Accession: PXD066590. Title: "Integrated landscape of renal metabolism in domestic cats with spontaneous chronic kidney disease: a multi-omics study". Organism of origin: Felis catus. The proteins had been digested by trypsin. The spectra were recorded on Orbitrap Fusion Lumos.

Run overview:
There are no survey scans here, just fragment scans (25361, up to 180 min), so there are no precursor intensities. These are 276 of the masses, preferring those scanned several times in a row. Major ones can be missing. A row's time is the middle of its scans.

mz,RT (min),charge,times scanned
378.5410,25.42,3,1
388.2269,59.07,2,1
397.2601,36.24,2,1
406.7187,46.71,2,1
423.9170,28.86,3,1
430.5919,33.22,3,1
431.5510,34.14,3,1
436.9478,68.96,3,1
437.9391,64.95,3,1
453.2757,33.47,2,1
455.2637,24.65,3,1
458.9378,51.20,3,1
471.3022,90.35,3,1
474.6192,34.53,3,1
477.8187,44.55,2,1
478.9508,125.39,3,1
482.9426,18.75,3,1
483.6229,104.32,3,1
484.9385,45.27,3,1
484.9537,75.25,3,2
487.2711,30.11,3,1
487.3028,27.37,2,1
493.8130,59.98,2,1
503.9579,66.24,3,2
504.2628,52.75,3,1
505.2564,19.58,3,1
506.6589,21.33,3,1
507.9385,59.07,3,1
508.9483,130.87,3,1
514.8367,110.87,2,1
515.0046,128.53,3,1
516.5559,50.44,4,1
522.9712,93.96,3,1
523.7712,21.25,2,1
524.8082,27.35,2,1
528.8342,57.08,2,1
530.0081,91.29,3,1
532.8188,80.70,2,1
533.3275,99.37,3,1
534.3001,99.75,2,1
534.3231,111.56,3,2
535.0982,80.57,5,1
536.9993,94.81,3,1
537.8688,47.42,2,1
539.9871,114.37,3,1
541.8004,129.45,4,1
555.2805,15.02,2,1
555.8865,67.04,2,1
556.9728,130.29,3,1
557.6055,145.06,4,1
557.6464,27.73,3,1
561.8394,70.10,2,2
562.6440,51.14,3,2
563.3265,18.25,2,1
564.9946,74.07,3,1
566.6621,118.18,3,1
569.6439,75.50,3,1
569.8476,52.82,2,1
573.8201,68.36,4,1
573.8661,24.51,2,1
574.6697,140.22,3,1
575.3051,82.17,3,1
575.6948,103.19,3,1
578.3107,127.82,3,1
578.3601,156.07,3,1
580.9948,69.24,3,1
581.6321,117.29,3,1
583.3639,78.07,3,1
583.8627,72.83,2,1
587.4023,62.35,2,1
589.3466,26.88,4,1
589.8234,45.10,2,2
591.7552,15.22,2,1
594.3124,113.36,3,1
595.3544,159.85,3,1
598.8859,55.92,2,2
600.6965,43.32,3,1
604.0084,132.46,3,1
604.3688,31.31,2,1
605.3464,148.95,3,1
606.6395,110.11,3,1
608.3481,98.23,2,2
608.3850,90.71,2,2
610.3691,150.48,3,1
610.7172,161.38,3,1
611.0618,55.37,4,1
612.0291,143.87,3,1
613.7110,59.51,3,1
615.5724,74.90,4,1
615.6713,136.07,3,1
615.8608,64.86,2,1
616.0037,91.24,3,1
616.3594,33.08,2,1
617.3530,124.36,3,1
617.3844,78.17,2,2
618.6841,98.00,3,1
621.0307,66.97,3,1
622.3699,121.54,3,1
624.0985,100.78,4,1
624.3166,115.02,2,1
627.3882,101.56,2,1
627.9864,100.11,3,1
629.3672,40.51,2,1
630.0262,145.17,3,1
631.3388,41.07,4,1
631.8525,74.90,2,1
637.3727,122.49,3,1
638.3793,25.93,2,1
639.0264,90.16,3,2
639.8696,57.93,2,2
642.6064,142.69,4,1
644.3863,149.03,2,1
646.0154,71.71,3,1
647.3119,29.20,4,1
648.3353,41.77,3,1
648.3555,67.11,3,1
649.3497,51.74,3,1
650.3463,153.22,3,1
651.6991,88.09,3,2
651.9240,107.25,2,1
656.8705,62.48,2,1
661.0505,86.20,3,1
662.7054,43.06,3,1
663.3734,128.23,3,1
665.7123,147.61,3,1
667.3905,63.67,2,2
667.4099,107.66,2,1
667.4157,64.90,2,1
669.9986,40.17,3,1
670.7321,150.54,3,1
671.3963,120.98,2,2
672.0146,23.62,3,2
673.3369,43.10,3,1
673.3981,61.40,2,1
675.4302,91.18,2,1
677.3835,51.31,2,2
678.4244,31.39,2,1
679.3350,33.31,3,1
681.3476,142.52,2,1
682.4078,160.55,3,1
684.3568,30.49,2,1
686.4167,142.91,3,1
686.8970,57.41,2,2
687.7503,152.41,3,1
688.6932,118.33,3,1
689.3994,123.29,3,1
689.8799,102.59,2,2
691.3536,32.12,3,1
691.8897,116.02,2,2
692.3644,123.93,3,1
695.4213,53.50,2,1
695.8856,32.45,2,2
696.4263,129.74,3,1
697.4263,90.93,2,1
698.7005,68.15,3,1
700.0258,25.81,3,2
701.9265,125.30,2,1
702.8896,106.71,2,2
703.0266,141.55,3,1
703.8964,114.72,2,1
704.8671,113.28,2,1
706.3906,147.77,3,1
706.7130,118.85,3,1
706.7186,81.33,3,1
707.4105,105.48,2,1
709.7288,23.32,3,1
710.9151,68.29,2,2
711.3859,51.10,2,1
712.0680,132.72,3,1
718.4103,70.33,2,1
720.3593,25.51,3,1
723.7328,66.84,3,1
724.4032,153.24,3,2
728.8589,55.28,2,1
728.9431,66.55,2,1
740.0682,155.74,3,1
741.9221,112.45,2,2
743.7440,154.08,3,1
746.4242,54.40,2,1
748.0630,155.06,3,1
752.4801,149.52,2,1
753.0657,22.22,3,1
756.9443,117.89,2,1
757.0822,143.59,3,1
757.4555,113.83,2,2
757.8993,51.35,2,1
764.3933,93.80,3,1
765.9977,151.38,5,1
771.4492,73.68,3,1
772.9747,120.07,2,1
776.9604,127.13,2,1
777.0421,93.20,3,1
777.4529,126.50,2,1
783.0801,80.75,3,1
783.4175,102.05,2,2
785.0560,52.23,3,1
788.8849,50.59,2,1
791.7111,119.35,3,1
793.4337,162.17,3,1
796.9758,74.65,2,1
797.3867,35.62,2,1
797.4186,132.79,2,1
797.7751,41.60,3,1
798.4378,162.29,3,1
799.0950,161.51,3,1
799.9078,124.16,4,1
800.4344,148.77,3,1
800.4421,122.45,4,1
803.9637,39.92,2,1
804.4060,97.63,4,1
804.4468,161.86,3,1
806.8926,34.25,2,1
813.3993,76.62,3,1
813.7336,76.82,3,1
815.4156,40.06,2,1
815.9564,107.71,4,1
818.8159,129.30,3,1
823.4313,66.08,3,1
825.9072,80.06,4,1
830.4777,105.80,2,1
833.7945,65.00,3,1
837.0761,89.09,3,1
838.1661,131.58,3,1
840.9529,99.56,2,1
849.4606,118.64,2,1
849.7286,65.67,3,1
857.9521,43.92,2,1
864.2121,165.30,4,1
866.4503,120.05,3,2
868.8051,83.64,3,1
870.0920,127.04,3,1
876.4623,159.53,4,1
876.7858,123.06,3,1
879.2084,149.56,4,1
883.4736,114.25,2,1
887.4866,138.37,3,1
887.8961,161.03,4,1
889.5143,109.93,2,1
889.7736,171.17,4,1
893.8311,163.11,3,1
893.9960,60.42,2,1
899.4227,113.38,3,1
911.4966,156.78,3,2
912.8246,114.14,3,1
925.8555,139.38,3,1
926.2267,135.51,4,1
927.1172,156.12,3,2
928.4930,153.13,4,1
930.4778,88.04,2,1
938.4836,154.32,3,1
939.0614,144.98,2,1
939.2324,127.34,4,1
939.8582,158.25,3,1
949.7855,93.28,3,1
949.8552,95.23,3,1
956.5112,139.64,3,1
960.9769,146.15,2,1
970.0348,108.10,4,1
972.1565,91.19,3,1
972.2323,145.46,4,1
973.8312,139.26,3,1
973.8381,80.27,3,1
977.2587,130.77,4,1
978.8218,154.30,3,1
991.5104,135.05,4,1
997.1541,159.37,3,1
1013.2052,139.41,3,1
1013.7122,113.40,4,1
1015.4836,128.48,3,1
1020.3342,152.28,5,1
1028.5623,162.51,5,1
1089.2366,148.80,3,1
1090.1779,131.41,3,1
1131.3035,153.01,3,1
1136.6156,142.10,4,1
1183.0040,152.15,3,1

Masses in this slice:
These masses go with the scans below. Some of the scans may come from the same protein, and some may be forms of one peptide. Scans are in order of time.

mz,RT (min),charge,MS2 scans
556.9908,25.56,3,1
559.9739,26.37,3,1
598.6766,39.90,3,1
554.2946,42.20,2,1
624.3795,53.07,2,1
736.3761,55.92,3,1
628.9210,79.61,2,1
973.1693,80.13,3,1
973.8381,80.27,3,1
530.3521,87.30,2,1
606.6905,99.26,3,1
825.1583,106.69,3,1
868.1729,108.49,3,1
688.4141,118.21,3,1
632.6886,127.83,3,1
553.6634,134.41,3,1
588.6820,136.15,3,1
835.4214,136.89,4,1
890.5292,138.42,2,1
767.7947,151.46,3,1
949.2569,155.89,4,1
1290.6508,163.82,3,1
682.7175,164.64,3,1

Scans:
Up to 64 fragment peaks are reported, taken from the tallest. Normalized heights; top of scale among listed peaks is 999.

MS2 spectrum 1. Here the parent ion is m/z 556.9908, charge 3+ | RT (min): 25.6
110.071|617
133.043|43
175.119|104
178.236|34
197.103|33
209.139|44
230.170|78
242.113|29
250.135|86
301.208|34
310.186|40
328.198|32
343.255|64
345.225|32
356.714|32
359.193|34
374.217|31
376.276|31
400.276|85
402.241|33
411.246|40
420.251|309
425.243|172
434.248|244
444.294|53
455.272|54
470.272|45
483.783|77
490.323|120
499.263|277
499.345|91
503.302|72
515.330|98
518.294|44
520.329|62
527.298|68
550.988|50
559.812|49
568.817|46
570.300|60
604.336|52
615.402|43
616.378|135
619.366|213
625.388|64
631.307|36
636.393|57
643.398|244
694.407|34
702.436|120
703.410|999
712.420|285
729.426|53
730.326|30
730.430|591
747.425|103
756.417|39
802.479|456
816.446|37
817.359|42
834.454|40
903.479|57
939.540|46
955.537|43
Explained peaks: Imm-H 110.071, y1 175.119, whole tag 230.170, b1 301.208, y3-NH3 328.198, y3 345.225, VSTA internal 359.193, b2 400.276, b7-H2O^2 425.243, b7^2 434.248, y4 444.294, y9^2 470.272, b8^2 483.783, b3 499.345, y5 515.330, b9-H2O^2 518.294, b9^2 527.298, prec-H2O^3 550.988, b10-H2O^2 568.817, b11-H2O^2 604.336, a5 615.402, y6 616.378, b5-H2O 625.388, b5 643.398, a6 702.436, y7 703.410, b6-H2O 712.420, b6 730.430, y8 802.479, y9 939.540
Top candidate: (+229.16)-AVVGSSHVSTAVAVR (secure)
Protein: D-lactate dehydrogenase (cytochrome) (LDHD, A0ABI7W2A6)

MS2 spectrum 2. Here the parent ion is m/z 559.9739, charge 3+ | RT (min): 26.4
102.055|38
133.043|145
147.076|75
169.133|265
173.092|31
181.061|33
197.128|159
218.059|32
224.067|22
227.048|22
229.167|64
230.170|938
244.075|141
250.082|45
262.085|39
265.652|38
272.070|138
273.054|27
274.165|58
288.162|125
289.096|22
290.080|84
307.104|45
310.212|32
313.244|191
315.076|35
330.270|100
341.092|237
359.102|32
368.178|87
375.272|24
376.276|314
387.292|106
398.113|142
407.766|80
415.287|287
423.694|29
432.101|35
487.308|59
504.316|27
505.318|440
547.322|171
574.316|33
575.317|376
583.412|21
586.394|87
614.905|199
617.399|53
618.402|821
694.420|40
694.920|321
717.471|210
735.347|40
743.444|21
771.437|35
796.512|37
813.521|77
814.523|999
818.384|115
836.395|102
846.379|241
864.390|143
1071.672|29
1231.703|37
Explained peaks: -
Top candidate: no reliable match

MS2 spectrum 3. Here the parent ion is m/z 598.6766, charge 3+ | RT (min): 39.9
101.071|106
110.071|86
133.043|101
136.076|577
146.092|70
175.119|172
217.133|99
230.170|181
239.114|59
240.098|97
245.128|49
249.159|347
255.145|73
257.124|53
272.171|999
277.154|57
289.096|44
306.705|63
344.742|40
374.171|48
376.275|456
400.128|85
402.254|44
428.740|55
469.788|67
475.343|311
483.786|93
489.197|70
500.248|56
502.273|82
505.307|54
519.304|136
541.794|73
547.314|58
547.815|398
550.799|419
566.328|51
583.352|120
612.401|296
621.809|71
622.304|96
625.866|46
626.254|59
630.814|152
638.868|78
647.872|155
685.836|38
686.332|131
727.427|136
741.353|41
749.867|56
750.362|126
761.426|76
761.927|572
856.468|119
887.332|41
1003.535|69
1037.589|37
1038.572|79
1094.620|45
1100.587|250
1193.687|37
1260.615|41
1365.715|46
Explained peaks: Imm-Y 136.076, y1 175.119, whole tag 230.170, y2-NH3 255.145, y2 272.171, b3^2 402.254, b4^2 483.786, b5^2 519.304, b6^2 547.815, b8-H2O^2 638.868, b8^2 647.872, b10^2 761.927, b6 1094.620, b7 1193.687
Top candidate: (+229.16)-K(+229.16)ESYAGVTLDPR (secure)
Protein: Complement C5 (C5, A0ABI7X0N2)

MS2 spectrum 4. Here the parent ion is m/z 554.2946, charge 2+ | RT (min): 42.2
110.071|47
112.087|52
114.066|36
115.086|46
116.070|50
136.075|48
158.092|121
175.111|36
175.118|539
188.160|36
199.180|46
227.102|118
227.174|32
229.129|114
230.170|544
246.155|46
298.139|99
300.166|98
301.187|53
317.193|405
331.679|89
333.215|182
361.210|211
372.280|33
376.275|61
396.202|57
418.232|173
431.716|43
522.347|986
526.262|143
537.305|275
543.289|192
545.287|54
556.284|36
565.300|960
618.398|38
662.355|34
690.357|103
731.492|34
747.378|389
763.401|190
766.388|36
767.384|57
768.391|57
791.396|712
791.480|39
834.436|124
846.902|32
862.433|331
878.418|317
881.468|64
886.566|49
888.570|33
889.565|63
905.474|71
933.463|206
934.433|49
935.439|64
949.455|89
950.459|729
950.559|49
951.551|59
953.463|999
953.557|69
Explained peaks: Imm-R-NH3 112.087, y1-NH3 158.092, y1 175.118, PE internal 227.102, y2-NH3 229.129, whole tag 230.170, y2 246.155, PEA internal 298.139, y3-NH3 300.166, y3 317.193, a1 333.215, b1 361.210, b2 418.232, y5-NH3 526.262, a3 537.305, y5 543.289, prec-H2O^2 545.287, b3 565.300, b4 662.355, y6 690.357, y7 747.378, a5 763.401, b5 791.396, a6 834.436, b6 862.433, a7 905.474, b7 933.463
Top candidate: (+229.16)-MGFPEAAR (secure)
Protein: Sterol carrier protein 2 (SCP2, A0ABI7ZBT2)

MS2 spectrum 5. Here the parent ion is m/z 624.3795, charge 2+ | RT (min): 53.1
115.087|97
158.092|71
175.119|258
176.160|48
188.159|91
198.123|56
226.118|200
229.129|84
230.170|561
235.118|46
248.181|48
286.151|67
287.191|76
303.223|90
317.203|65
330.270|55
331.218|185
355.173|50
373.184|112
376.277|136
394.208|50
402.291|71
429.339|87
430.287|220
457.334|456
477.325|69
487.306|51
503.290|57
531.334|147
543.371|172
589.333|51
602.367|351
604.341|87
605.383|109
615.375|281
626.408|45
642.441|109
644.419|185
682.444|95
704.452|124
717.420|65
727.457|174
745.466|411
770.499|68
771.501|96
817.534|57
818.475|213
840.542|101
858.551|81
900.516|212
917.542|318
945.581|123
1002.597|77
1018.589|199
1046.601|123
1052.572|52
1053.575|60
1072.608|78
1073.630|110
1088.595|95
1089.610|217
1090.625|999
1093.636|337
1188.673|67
Explained peaks: y1-NH3 158.092, y1 175.119, y2-NH3 229.129, whole tag 230.170, y3-NH3 286.151, a1 303.223, b1 331.218, y4-NH3 373.184, a2 402.291, b2 430.287, y5 503.290, b3 531.334, y6 604.341, prec-H2O^2 615.375, b4-H2O 626.408, b4 644.419, y7 717.420, b5-H2O 727.457, b5 745.466, y8 818.475, b6-H2O 840.542, b6 858.551, y9-NH3 900.516, y9 917.542, b7 945.581, b8 1002.597
Top candidate: (+229.16)-TVTLTISGAR (secure)
Protein: Ig lambda variable (A0A291NH97)

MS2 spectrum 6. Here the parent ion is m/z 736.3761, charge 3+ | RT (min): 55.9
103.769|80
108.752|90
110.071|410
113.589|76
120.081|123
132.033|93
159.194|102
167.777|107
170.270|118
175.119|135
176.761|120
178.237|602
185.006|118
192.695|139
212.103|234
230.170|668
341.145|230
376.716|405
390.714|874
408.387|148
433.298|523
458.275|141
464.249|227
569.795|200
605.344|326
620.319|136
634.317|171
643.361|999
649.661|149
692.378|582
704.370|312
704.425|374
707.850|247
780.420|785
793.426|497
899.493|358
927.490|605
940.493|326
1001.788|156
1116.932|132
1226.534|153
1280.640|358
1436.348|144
Explained peaks: Imm-H 110.071, Imm-F 120.081, PN internal 212.103, whole tag 230.170, PNE internal 341.145, b5^2 390.714, y2 433.298, b6^2 464.249, b8^2 569.795, y4 605.344, b9^2 634.317, b4 643.361, y5 692.378, b10^2 707.850, b5 780.420, y6 793.426, a6 899.493, b6 927.490, y7 940.493, y10 1280.640
Top candidate: (+229.16)-VGQEHFPNEFTSGDGK(+229.16) (secure)
Protein: CN hydrolase domain-containing protein (UPB1, A0ABI8A9B9)

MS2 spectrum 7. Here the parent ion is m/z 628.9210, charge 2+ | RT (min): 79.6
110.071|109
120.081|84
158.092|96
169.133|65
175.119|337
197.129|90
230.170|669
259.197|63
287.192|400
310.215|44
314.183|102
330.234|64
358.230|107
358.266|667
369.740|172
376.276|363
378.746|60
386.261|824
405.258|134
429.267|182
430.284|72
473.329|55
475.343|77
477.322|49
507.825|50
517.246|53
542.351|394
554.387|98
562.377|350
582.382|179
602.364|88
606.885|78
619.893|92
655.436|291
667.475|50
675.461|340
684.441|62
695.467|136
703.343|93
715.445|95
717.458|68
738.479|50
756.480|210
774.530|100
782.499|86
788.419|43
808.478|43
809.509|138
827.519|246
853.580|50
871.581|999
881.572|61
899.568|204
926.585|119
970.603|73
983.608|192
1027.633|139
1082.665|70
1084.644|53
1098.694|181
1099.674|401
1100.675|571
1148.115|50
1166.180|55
Explained peaks: VP-CO internal 169.133, VP internal 197.129, whole tag 230.170, a1 259.197, b1 287.192, PVI internal 310.215, a2 358.266, y1 376.276, b2 386.261, y2 475.343, a4 554.387, y3 562.377, b4 582.382, a5 667.475, y4 675.461, b5 695.467, y5 774.530, b6 782.499, y6-H2O 853.580, y6 871.581, b7 881.572
Top candidate: (+229.16)-GVPVISVK(+229.16) (secure)
Protein: Scaffold attachment factor B (SAFB, A0ABI7ZQH9)
Likely interfering peptide: (+229.16)-GAALITAVGVR (2+), giving y1 175.119, b2 358.230, b3 429.267, b4 542.351, y6 602.364, b5 655.436, y7 715.445, b6 756.480, b7 827.519, y9 899.568, b8 926.585, y10 970.603, b9 983.608

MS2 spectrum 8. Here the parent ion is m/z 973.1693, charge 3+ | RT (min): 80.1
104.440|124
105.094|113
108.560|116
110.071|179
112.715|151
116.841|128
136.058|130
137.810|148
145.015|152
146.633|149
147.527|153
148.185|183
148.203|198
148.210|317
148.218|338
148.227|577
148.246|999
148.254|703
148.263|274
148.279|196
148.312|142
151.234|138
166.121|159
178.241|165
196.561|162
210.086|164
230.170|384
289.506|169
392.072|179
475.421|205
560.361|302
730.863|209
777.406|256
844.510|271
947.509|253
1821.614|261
Explained peaks: Imm-H 110.071, whole tag 230.170, y3 560.361, b5 777.406, y6 844.510, b7 947.509
Top candidate: (+229.16)-MSTVEGIC(+57.02)TSGSQAIGHQGINPSK(+229.16) (uncertain)
Protein: Complement C5 (C5, A0ABI7X0N2), if the peptide is right

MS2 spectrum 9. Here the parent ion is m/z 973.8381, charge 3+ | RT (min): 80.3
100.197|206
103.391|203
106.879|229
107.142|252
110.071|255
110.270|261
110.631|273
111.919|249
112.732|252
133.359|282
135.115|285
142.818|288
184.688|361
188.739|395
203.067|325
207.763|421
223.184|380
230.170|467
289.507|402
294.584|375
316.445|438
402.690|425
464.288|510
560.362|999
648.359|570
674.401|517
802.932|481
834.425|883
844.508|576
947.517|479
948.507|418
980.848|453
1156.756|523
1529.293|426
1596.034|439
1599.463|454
Explained peaks: Imm-H 110.071, whole tag 230.170, y3 560.362, b4 648.359, y4 674.401, y14-H2O^2 802.932, b6 834.425, y6 844.508, b7 947.517
Top candidate: (+229.16)-MSTVEGIC(+57.02)TSGSQAIGHQGINPSK(+229.16) picked at isotope +2 (probable)
Protein: Complement C5 (C5, A0ABI7X0N2)

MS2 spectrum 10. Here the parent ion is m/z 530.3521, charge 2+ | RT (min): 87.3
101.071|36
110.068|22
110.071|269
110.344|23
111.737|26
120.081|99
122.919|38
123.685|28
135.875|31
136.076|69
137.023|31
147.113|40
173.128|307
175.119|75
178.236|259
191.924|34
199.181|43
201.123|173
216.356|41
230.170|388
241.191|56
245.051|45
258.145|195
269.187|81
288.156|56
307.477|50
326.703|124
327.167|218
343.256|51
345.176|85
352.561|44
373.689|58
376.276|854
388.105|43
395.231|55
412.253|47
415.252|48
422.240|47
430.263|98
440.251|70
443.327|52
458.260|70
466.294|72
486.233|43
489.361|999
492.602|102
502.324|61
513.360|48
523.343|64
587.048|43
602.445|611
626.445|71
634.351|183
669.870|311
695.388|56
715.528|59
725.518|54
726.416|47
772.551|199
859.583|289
Explained peaks: a2 173.128, b2 201.123, whole tag 230.170, LSG internal 258.145, b3 288.156, b4-H2O 327.167, b4 345.176, y1 376.276, b5-H2O 440.251, b5 458.260, y2 489.361, y3 602.445, y4 715.528, y5 772.551, y6 859.583
Top candidate: SLSGLILK(+229.16) (secure)
Protein: Importin N-terminal domain-containing protein (TNPO1, A0ABI7YDY2)

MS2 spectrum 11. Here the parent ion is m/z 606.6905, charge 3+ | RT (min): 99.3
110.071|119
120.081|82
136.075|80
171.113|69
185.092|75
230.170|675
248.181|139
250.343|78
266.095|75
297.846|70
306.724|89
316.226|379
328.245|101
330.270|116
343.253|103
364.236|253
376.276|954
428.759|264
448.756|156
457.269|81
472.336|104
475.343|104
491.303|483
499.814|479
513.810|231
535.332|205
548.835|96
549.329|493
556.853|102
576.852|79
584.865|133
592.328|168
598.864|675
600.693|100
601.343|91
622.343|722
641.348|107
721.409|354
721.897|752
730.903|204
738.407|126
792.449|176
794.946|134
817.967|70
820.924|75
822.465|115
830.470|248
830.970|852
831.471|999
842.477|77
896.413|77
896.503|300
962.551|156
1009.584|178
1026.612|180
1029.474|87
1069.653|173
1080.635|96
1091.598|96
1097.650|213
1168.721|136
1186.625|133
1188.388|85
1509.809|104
Explained peaks: GL internal 171.113, whole tag 230.170, b3^2 306.724, b1 343.253, b4^2 364.236, y1 376.276, b5^2 428.759, b6-NH3^2 448.756, b6^2 457.269, y2 491.303, b7^2 513.810, b8^2 549.329, b9^2 598.864, prec-H2O^3 600.693, y3 622.343, y4 721.409, b11^2 721.897, y11^2 738.407, y5 792.449, b6-NH3 896.503, y7 962.551, b7-NH3 1009.584, b7 1026.612, a8 1069.653, b8-NH3 1080.635, y8 1091.598, b8 1097.650
Top candidate: (+229.16)-LIRDEGLAVMDK(+229.16) (secure)
Protein: Aspartate beta-hydroxylase (ASPH, A0ABI7WJA8)

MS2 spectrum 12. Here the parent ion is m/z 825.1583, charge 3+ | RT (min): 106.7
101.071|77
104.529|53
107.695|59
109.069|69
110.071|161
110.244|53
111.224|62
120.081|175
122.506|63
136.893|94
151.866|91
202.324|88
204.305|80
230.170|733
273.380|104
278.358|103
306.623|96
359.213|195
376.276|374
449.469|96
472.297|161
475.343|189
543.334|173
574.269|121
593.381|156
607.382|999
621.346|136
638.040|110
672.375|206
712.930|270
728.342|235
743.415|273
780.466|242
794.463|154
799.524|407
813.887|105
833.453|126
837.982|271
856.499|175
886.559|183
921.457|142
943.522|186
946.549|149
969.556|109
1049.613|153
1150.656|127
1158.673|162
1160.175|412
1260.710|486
Explained peaks: whole tag 230.170, b1 359.213, y1 376.276, b2 472.297, y2 475.343, b3 543.334, b7^2 607.382, b4 672.375, b9^2 712.930, b5 743.415, b10^2 794.463, y5 799.524, b11^2 837.982, b6 856.499, y6 886.559, b13^2 943.522, y7 1049.613, y9 1260.710
Top candidate: (+229.16)-ELAEAIK(+229.16)PNYSPNIVK(+229.16) (secure)
Protein: CN hydrolase domain-containing protein (UPB1, A0ABI8A9B9)

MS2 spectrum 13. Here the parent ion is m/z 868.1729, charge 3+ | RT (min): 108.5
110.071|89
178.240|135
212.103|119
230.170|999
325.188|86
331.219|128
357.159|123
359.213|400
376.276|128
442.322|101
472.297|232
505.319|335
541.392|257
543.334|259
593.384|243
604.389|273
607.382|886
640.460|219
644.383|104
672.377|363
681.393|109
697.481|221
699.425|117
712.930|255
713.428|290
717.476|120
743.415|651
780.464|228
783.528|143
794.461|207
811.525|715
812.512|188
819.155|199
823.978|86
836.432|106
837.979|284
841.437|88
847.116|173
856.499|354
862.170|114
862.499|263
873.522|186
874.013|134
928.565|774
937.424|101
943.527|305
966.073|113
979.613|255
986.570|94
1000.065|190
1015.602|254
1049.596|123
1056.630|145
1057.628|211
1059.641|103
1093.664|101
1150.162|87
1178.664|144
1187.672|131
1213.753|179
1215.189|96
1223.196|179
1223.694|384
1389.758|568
Compared with scan 12, this peptide measures about 129.04 Da heavier. The peaks in common include that scan's b4, b5, b6, b7^2, b9^2, b10^2, b11^2 and b13^2. Moved by the same mass: scan 12's y1 to 505.319 (y2 here), y2 to 604.389 (y3 here), y5 to 928.565 (y6 here), y6 to 1015.602 (y7 here), y7 to 1178.664 (y8 here).
Explained peaks: PN internal 212.103, whole tag 230.170, PNI internal 325.188, a1 331.219, b1 359.213, b2 472.297, y2 505.319, b3 543.334, y3 604.389, b7^2 607.382, a4 644.383, b4 672.377, b9^2 712.930, b9^2 iso1 713.428, y4 717.476, b5 743.415, b10^2 794.461, b11^2 837.979, b6 856.499, prec-H2O^3 862.170, prec-NH3^3 862.499, y11^2 874.013, y6 928.565, b13^2 943.527, y13^2 966.073, b14^2 1000.065, y7 1015.602, b15^2 1049.596, y8 1178.664, b7 1213.753, y10 1389.758
Top candidate: (+229.16)-ELAEAIK(+229.16)PNYSPNIVK(+229.16)E (secure)
Protein: CN hydrolase domain-containing protein (UPB1, A0ABI8A9B9)

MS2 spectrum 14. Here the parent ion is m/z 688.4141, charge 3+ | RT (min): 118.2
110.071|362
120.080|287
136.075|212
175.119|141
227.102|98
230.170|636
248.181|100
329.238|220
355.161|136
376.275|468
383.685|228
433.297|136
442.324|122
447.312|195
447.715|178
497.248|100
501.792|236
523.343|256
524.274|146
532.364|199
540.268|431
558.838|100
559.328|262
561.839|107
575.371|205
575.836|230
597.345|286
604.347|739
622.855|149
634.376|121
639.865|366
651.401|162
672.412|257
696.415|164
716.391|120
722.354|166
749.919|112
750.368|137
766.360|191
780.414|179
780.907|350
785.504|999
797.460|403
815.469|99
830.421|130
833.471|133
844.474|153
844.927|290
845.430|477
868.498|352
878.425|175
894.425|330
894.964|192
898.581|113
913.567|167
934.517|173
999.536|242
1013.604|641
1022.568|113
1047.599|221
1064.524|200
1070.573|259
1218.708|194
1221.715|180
Explained peaks: Imm-H 110.071, whole tag 230.170, y1 376.275, y2 447.312, b3 559.328, y3 575.371, b8^2 575.836, b9^2 604.347, b10^2 639.865, b4 672.412, y11^2 696.415, b14^2 844.474, b6 898.581, y7 913.567, b7 1013.604
Top candidate: (+229.16)-ISEILLDHGAPIQAK(+229.16) (secure)
Protein: Ankyrin 1 (ANK1, A0ABI8A0S6)
Likely interfering peptide: (+229.16)-YM(+15.99)PEQVAMATVTALHR (3+), giving y1 175.119, b2 540.268, y5 597.345, b4 766.360, y7 797.460, y8 868.498, b5 894.425, y9 999.536, b7 1064.524, y10 1070.573

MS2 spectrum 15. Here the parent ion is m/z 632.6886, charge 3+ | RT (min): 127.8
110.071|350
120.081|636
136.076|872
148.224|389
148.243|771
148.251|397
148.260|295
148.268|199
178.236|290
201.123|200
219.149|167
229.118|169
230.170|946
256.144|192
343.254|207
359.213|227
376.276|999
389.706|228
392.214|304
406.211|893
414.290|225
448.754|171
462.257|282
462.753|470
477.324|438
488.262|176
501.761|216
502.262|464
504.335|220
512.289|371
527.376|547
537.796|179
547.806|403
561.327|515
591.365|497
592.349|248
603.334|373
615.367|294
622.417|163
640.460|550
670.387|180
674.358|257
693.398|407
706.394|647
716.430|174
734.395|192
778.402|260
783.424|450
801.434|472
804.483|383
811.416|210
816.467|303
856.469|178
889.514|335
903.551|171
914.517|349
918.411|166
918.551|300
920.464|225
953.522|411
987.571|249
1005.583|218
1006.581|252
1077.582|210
Explained peaks: Imm-F 120.081, Imm-Y 136.076, whole tag 230.170, b1 359.213, y1 376.276, y2 504.335, y3 591.365, b3 603.334, y4 706.394, b5-H2O 783.424, b5 801.434, b6 914.517, b7 1077.582
Top candidate: (+229.16)-EPFPTIYIDSQK(+229.16) (secure)
Protein: Asparagine--tRNA ligase, cytoplasmic (NARS1, A0ABI7YM19)

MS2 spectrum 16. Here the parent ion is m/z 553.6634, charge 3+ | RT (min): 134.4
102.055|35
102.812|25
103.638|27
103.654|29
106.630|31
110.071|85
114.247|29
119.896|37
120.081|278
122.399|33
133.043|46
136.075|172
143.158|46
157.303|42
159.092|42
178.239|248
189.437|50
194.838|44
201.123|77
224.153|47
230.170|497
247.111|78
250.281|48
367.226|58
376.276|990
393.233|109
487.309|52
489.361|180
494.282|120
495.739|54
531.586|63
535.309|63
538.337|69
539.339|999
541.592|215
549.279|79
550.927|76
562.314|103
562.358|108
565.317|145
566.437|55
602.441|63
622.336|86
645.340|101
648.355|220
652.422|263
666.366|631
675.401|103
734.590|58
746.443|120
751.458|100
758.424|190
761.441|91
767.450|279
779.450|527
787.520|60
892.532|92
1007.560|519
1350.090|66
Explained peaks: Imm-Y 136.075, whole tag 230.170, y1 376.276, b1 393.233, b2 494.282, y2 539.339, b3 565.317, b4-H2O 648.355, y3 652.422, b4 666.366, a5 751.458, b5-H2O 761.441, y4 767.450, b5 779.450, b6 892.532, b7 1007.560
Top candidate: (+229.16)-YTATLLDIYK(+229.16) (secure)
Protein: Complement C5 (C5, A0ABI7X0N2)

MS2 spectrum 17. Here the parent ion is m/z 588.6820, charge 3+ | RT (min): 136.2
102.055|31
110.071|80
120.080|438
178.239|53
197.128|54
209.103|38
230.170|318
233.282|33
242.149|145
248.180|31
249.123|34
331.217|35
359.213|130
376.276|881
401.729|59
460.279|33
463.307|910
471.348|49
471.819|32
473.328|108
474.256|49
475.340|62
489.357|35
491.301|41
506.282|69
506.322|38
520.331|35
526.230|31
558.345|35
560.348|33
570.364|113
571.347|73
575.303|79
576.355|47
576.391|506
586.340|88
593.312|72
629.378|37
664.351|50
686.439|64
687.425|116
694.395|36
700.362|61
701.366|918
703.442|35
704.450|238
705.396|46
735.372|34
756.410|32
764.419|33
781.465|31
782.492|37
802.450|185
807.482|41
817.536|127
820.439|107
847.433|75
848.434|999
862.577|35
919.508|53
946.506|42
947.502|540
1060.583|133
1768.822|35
Explained peaks: Imm-E 102.055, Imm-F 120.080, whole tag 230.170, LQ internal 242.149, a1 331.217, b1 359.213, y1 376.276, y2 463.307, a4 558.345, y3 576.391, b4 586.340, y4-H2O 686.439, y4-NH3 687.425, b5 701.366, y4 704.450, y5 817.536, a6 820.439, b6 848.434, a7 919.508, b7 947.502, b8 1060.583
Top candidate: (+229.16)-EVGADFVLQISK(+229.16) (secure)
Protein: Sorbitol dehydrogenase (SORD, A0ABI8A7R5)

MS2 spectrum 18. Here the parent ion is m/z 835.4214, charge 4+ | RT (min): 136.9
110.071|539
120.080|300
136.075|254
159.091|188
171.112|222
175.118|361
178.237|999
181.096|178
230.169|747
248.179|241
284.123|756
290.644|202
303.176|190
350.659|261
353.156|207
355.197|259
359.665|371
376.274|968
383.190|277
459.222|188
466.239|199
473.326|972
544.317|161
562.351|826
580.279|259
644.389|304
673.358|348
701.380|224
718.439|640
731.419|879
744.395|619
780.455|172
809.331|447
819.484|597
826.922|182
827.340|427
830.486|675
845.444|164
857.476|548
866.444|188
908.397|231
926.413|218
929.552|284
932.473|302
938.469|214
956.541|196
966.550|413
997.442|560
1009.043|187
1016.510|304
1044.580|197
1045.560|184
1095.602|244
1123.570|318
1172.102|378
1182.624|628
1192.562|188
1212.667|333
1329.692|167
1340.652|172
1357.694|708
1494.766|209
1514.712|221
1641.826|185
Explained peaks: Imm-H 110.071, Imm-F 120.080, y1 175.118, b5^2 290.644, y2 303.176, b3 353.156, SVAP internal 355.197, b4 466.239, y4 544.317, b5 580.279, y5 673.358, PTLFLE internal 701.380, y6 744.395, b7-H2O 809.331, b7 827.340, y7 857.476, b8-H2O 908.397, b8 926.413, y8 956.541, b9 997.442, y12 1357.694, y13 1494.766, y14 1641.826
Top candidate: HSQLNC(+57.02)SVAPTLFLEFHGSEQVLAEQLQR (secure)
Protein: D-lactate dehydrogenase (cytochrome) (LDHD, A0ABI7W2A6)

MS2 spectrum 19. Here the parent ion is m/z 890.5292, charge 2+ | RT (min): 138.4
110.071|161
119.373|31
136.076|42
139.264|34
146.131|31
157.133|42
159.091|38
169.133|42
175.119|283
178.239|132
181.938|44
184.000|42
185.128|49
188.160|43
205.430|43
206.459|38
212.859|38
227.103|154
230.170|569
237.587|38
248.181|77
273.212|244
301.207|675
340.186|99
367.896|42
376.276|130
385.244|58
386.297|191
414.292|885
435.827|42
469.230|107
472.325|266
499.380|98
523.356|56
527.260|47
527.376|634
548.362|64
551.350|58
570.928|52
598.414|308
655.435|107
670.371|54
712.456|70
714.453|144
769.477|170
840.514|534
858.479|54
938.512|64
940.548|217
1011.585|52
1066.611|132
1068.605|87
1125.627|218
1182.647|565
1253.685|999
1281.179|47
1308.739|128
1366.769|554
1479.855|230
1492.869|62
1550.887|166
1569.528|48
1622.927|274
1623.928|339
Explained peaks: IA-CO internal 157.133, y1 175.119, IA internal 185.128, PE internal 227.103, whole tag 230.170, a1 273.212, b1 301.207, PEI internal 340.186, a2 386.297, b2 414.292, PEIE internal 469.230, y4 472.325, a3 499.380, b3 527.376, b4 598.414, b5 655.435, b6 712.456, y6 714.453, b7 769.477, b8 840.514, y8 940.548, y9 1011.585, b10 1066.611, y10 1068.605, y11 1125.627, y12 1182.647, y13 1253.685, b12 1308.739, y14 1366.769, y15 1479.855, b14 1492.869
Top candidate: (+229.16)-ALIAGGGAPEIELALR (secure)
Protein: T-complex protein 1 subunit delta (CCT4, A0ABI7VRY6)

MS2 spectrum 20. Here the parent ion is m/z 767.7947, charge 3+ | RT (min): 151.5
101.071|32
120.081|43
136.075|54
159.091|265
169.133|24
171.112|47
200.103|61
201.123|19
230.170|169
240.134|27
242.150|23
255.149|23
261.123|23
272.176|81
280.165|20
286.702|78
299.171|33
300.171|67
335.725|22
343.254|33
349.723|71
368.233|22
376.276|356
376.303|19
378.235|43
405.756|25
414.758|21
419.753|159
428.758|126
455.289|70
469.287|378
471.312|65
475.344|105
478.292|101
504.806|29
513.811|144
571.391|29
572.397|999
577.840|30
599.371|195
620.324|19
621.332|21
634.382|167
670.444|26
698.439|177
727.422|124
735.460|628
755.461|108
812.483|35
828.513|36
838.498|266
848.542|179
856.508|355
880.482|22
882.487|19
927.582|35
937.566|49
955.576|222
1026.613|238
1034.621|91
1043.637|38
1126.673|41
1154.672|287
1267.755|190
Explained peaks: Imm-Q 101.071, Imm-Y 136.075, Imm-W 159.091, VA internal 171.112, AQ internal 200.103, TV internal 201.123, whole tag 230.170, QL internal 242.150, YP internal 261.123, LW-CO internal 272.176, y3^2 286.702, VAQ internal 299.171, LW internal 300.171, b1 343.254, y4^2 368.233, y1 376.276, b2 471.312, y2 475.344, y3 572.397, b3 599.371, a4 670.444, b4 698.439, y4 735.460, b5 755.461, a6 828.513, b6-H2O 838.498, y5 848.542, b6 856.508, a7 927.582, b7-H2O 937.566, b7 955.576, b8 1026.613, y6 1034.621, a9 1126.673, b9 1154.672, b10 1267.755
Top candidate: (+229.16)-LQQVGTVAQLWIYPVK(+229.16) (secure)
Protein: MOSC domain-containing protein (MTARC2, A0ABI7W3A5)

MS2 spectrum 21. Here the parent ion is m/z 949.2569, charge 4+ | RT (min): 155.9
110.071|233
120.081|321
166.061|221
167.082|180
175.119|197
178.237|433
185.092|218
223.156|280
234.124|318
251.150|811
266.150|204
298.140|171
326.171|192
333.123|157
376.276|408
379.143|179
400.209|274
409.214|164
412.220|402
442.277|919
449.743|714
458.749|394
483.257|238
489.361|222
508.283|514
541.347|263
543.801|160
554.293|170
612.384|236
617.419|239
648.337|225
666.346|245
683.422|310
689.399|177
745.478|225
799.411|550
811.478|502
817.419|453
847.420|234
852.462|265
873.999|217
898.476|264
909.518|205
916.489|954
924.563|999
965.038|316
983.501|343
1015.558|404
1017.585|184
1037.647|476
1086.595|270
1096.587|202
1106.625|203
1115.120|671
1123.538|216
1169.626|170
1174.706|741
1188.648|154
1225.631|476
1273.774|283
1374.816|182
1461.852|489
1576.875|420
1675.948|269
Explained peaks: Imm-H 110.071, Imm-F 120.081, PS-H2O internal 167.082, y1 175.119, PS internal 185.092, a2 223.156, b2 251.150, PAP internal 266.150, APE internal 298.140, ATC(+57.02) internal 333.123, C(+57.02)AF internal 379.143, b8-H2O^2 400.209, b8^2 409.214, PSVQ internal 412.220, y4 442.277, b9-H2O^2 449.743, b9^2 458.749, PSVQA internal 483.257, b10^2 508.283, y5 541.347, b11^2 543.801, PSVQAA internal 554.293, y6 612.384, y7 683.422, b8-H2O 799.411, y8 811.478, b8 817.419, y17^2 873.999, b9-H2O 898.476, y18^2 909.518, b9 916.489, y9 924.563, y19-NH3^2 965.038, b10 1015.558, y10 1037.647, b11 1086.595, y22^2 1115.120, b12-H2O 1169.626, y11 1174.706, y23^2 1188.648, y12 1273.774, y13 1374.816, y14 1461.852, y15 1576.875, y16 1675.948
Top candidate: LHPAPEATVVATC(+57.02)AFPSVQAAVDSTVHILQAAVPVAR (secure)
Protein: D-lactate dehydrogenase (cytochrome) (LDHD, A0ABI7W2A6)

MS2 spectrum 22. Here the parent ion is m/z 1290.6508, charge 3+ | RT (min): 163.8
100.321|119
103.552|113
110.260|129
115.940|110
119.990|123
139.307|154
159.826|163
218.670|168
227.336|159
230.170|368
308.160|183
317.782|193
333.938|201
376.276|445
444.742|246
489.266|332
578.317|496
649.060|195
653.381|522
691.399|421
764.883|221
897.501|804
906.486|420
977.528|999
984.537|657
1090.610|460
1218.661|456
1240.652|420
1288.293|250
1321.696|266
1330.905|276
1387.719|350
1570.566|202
Explained peaks: whole tag 230.170, y1 376.276, b3 578.317, y4 653.381, b4 691.399, y6 897.501, b6 906.486, b7 977.528, y7 984.537, b8 1090.610, b9 1218.661, y10 1240.652, y11 1387.719
Top candidate: (+229.16)-ANYLSQALQAGTVWVNC(+57.02)YDVFGAQSPFGGYK(+229.16) (probable)
Protein: Aldehyde dehydrogenase domain-containing protein (ALDH2, A0ABI8ADG5)

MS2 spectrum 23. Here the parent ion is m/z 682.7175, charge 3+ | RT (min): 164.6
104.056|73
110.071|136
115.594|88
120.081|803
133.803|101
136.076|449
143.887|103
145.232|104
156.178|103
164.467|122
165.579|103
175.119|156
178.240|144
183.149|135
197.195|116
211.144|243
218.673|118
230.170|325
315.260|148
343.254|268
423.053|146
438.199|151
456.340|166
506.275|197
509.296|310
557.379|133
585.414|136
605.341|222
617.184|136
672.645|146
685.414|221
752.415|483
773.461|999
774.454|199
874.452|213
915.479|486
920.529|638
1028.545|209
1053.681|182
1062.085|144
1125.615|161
Explained peaks: Imm-F 120.081, Imm-Y 136.076, y1 175.119, PL-CO internal 183.149, PL internal 211.144, whole tag 230.170, a1 315.260, b1 343.254, b2 456.340, y4 506.275, b3 557.379, y5 605.341, y6 752.415, b5 773.461, y7 915.479, b6 920.529, y8 1028.545, y9 1125.615
Top candidate: (+229.16)-IITTDFPLYFVIMSR picked at isotope +1 (secure)
Protein: Ankyrin 1 (ANK1, A0ABI8A0S6)

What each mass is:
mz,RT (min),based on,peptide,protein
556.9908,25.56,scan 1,(+229.16)-AVVGSSHVSTAVAVR,LDHD
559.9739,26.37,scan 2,unlabelled,-
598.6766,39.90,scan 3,(+229.16)-K(+229.16)ESYAGVTLDPR,Complement C5 (A0ABI7X0N2)
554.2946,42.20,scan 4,(+229.16)-MGFPEAAR,SCP2
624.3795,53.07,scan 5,(+229.16)-TVTLTISGAR,Ig lambda variable (A0A291NH97)
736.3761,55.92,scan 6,(+229.16)-VGQEHFPNEFTSGDGK(+229.16),UPB1
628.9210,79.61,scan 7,(+229.16)-GVPVISVK(+229.16),SAFB
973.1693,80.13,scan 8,(+229.16)-MSTVEGIC(+57.02)TSGSQAIGHQGINPSK(+229.16) (uncertain),"Complement C5 (A0ABI7X0N2), if the peptide is right"
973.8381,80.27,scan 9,(+229.16)-MSTVEGIC(+57.02)TSGSQAIGHQGINPSK(+229.16) picked at isotope +2,Complement C5 (A0ABI7X0N2)
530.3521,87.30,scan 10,SLSGLILK(+229.16),TNPO1
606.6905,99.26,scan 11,(+229.16)-LIRDEGLAVMDK(+229.16),ASPH
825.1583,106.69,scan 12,(+229.16)-ELAEAIK(+229.16)PNYSPNIVK(+229.16),UPB1
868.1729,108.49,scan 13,(+229.16)-ELAEAIK(+229.16)PNYSPNIVK(+229.16)E,UPB1
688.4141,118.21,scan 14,(+229.16)-ISEILLDHGAPIQAK(+229.16),ANK1
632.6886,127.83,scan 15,(+229.16)-EPFPTIYIDSQK(+229.16),NARS1
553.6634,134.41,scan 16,(+229.16)-YTATLLDIYK(+229.16),Complement C5 (A0ABI7X0N2)
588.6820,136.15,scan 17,(+229.16)-EVGADFVLQISK(+229.16),SORD
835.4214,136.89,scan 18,HSQLNC(+57.02)SVAPTLFLEFHGSEQVLAEQLQR,LDHD
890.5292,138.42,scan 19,(+229.16)-ALIAGGGAPEIELALR,CCT4
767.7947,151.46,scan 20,(+229.16)-LQQVGTVAQLWIYPVK(+229.16),MTARC2
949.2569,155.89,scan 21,LHPAPEATVVATC(+57.02)AFPSVQAAVDSTVHILQAAVPVAR,LDHD
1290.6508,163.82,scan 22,(+229.16)-ANYLSQALQAGTVWVNC(+57.02)YDVFGAQSPFGGYK(+229.16),ALDH2
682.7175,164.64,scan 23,(+229.16)-IITTDFPLYFVIMSR picked at isotope +1,ANK1

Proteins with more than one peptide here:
- Scans 1, 18 and 21: 3 peptides of D-lactate dehydrogenase (cytochrome) (LDHD, A0ABI7W2A6). These scans cover residues 38-52, 263-299 and 314-342 of its 508 residues.
- Scans 3, 9 and 16: 3 peptides of Complement C5 (C5, A0ABI7X0N2). These scans cover residues 860-883, 937-948 and 1578-1587 of its 1680 residues. Scan 8 may belong here too.
- Scans 6, 12 and 13: 3 peptides of CN hydrolase domain-containing protein (UPB1, A0ABI8A9B9). These scans cover residues 289-304 and 368-384 of its 384 residues.
- Scans 14 and 23: 2 peptides of Ankyrin 1 (ANK1, A0ABI8A0S6). These scans cover residues 320-334 and 1094-1108 of its 1947 residues.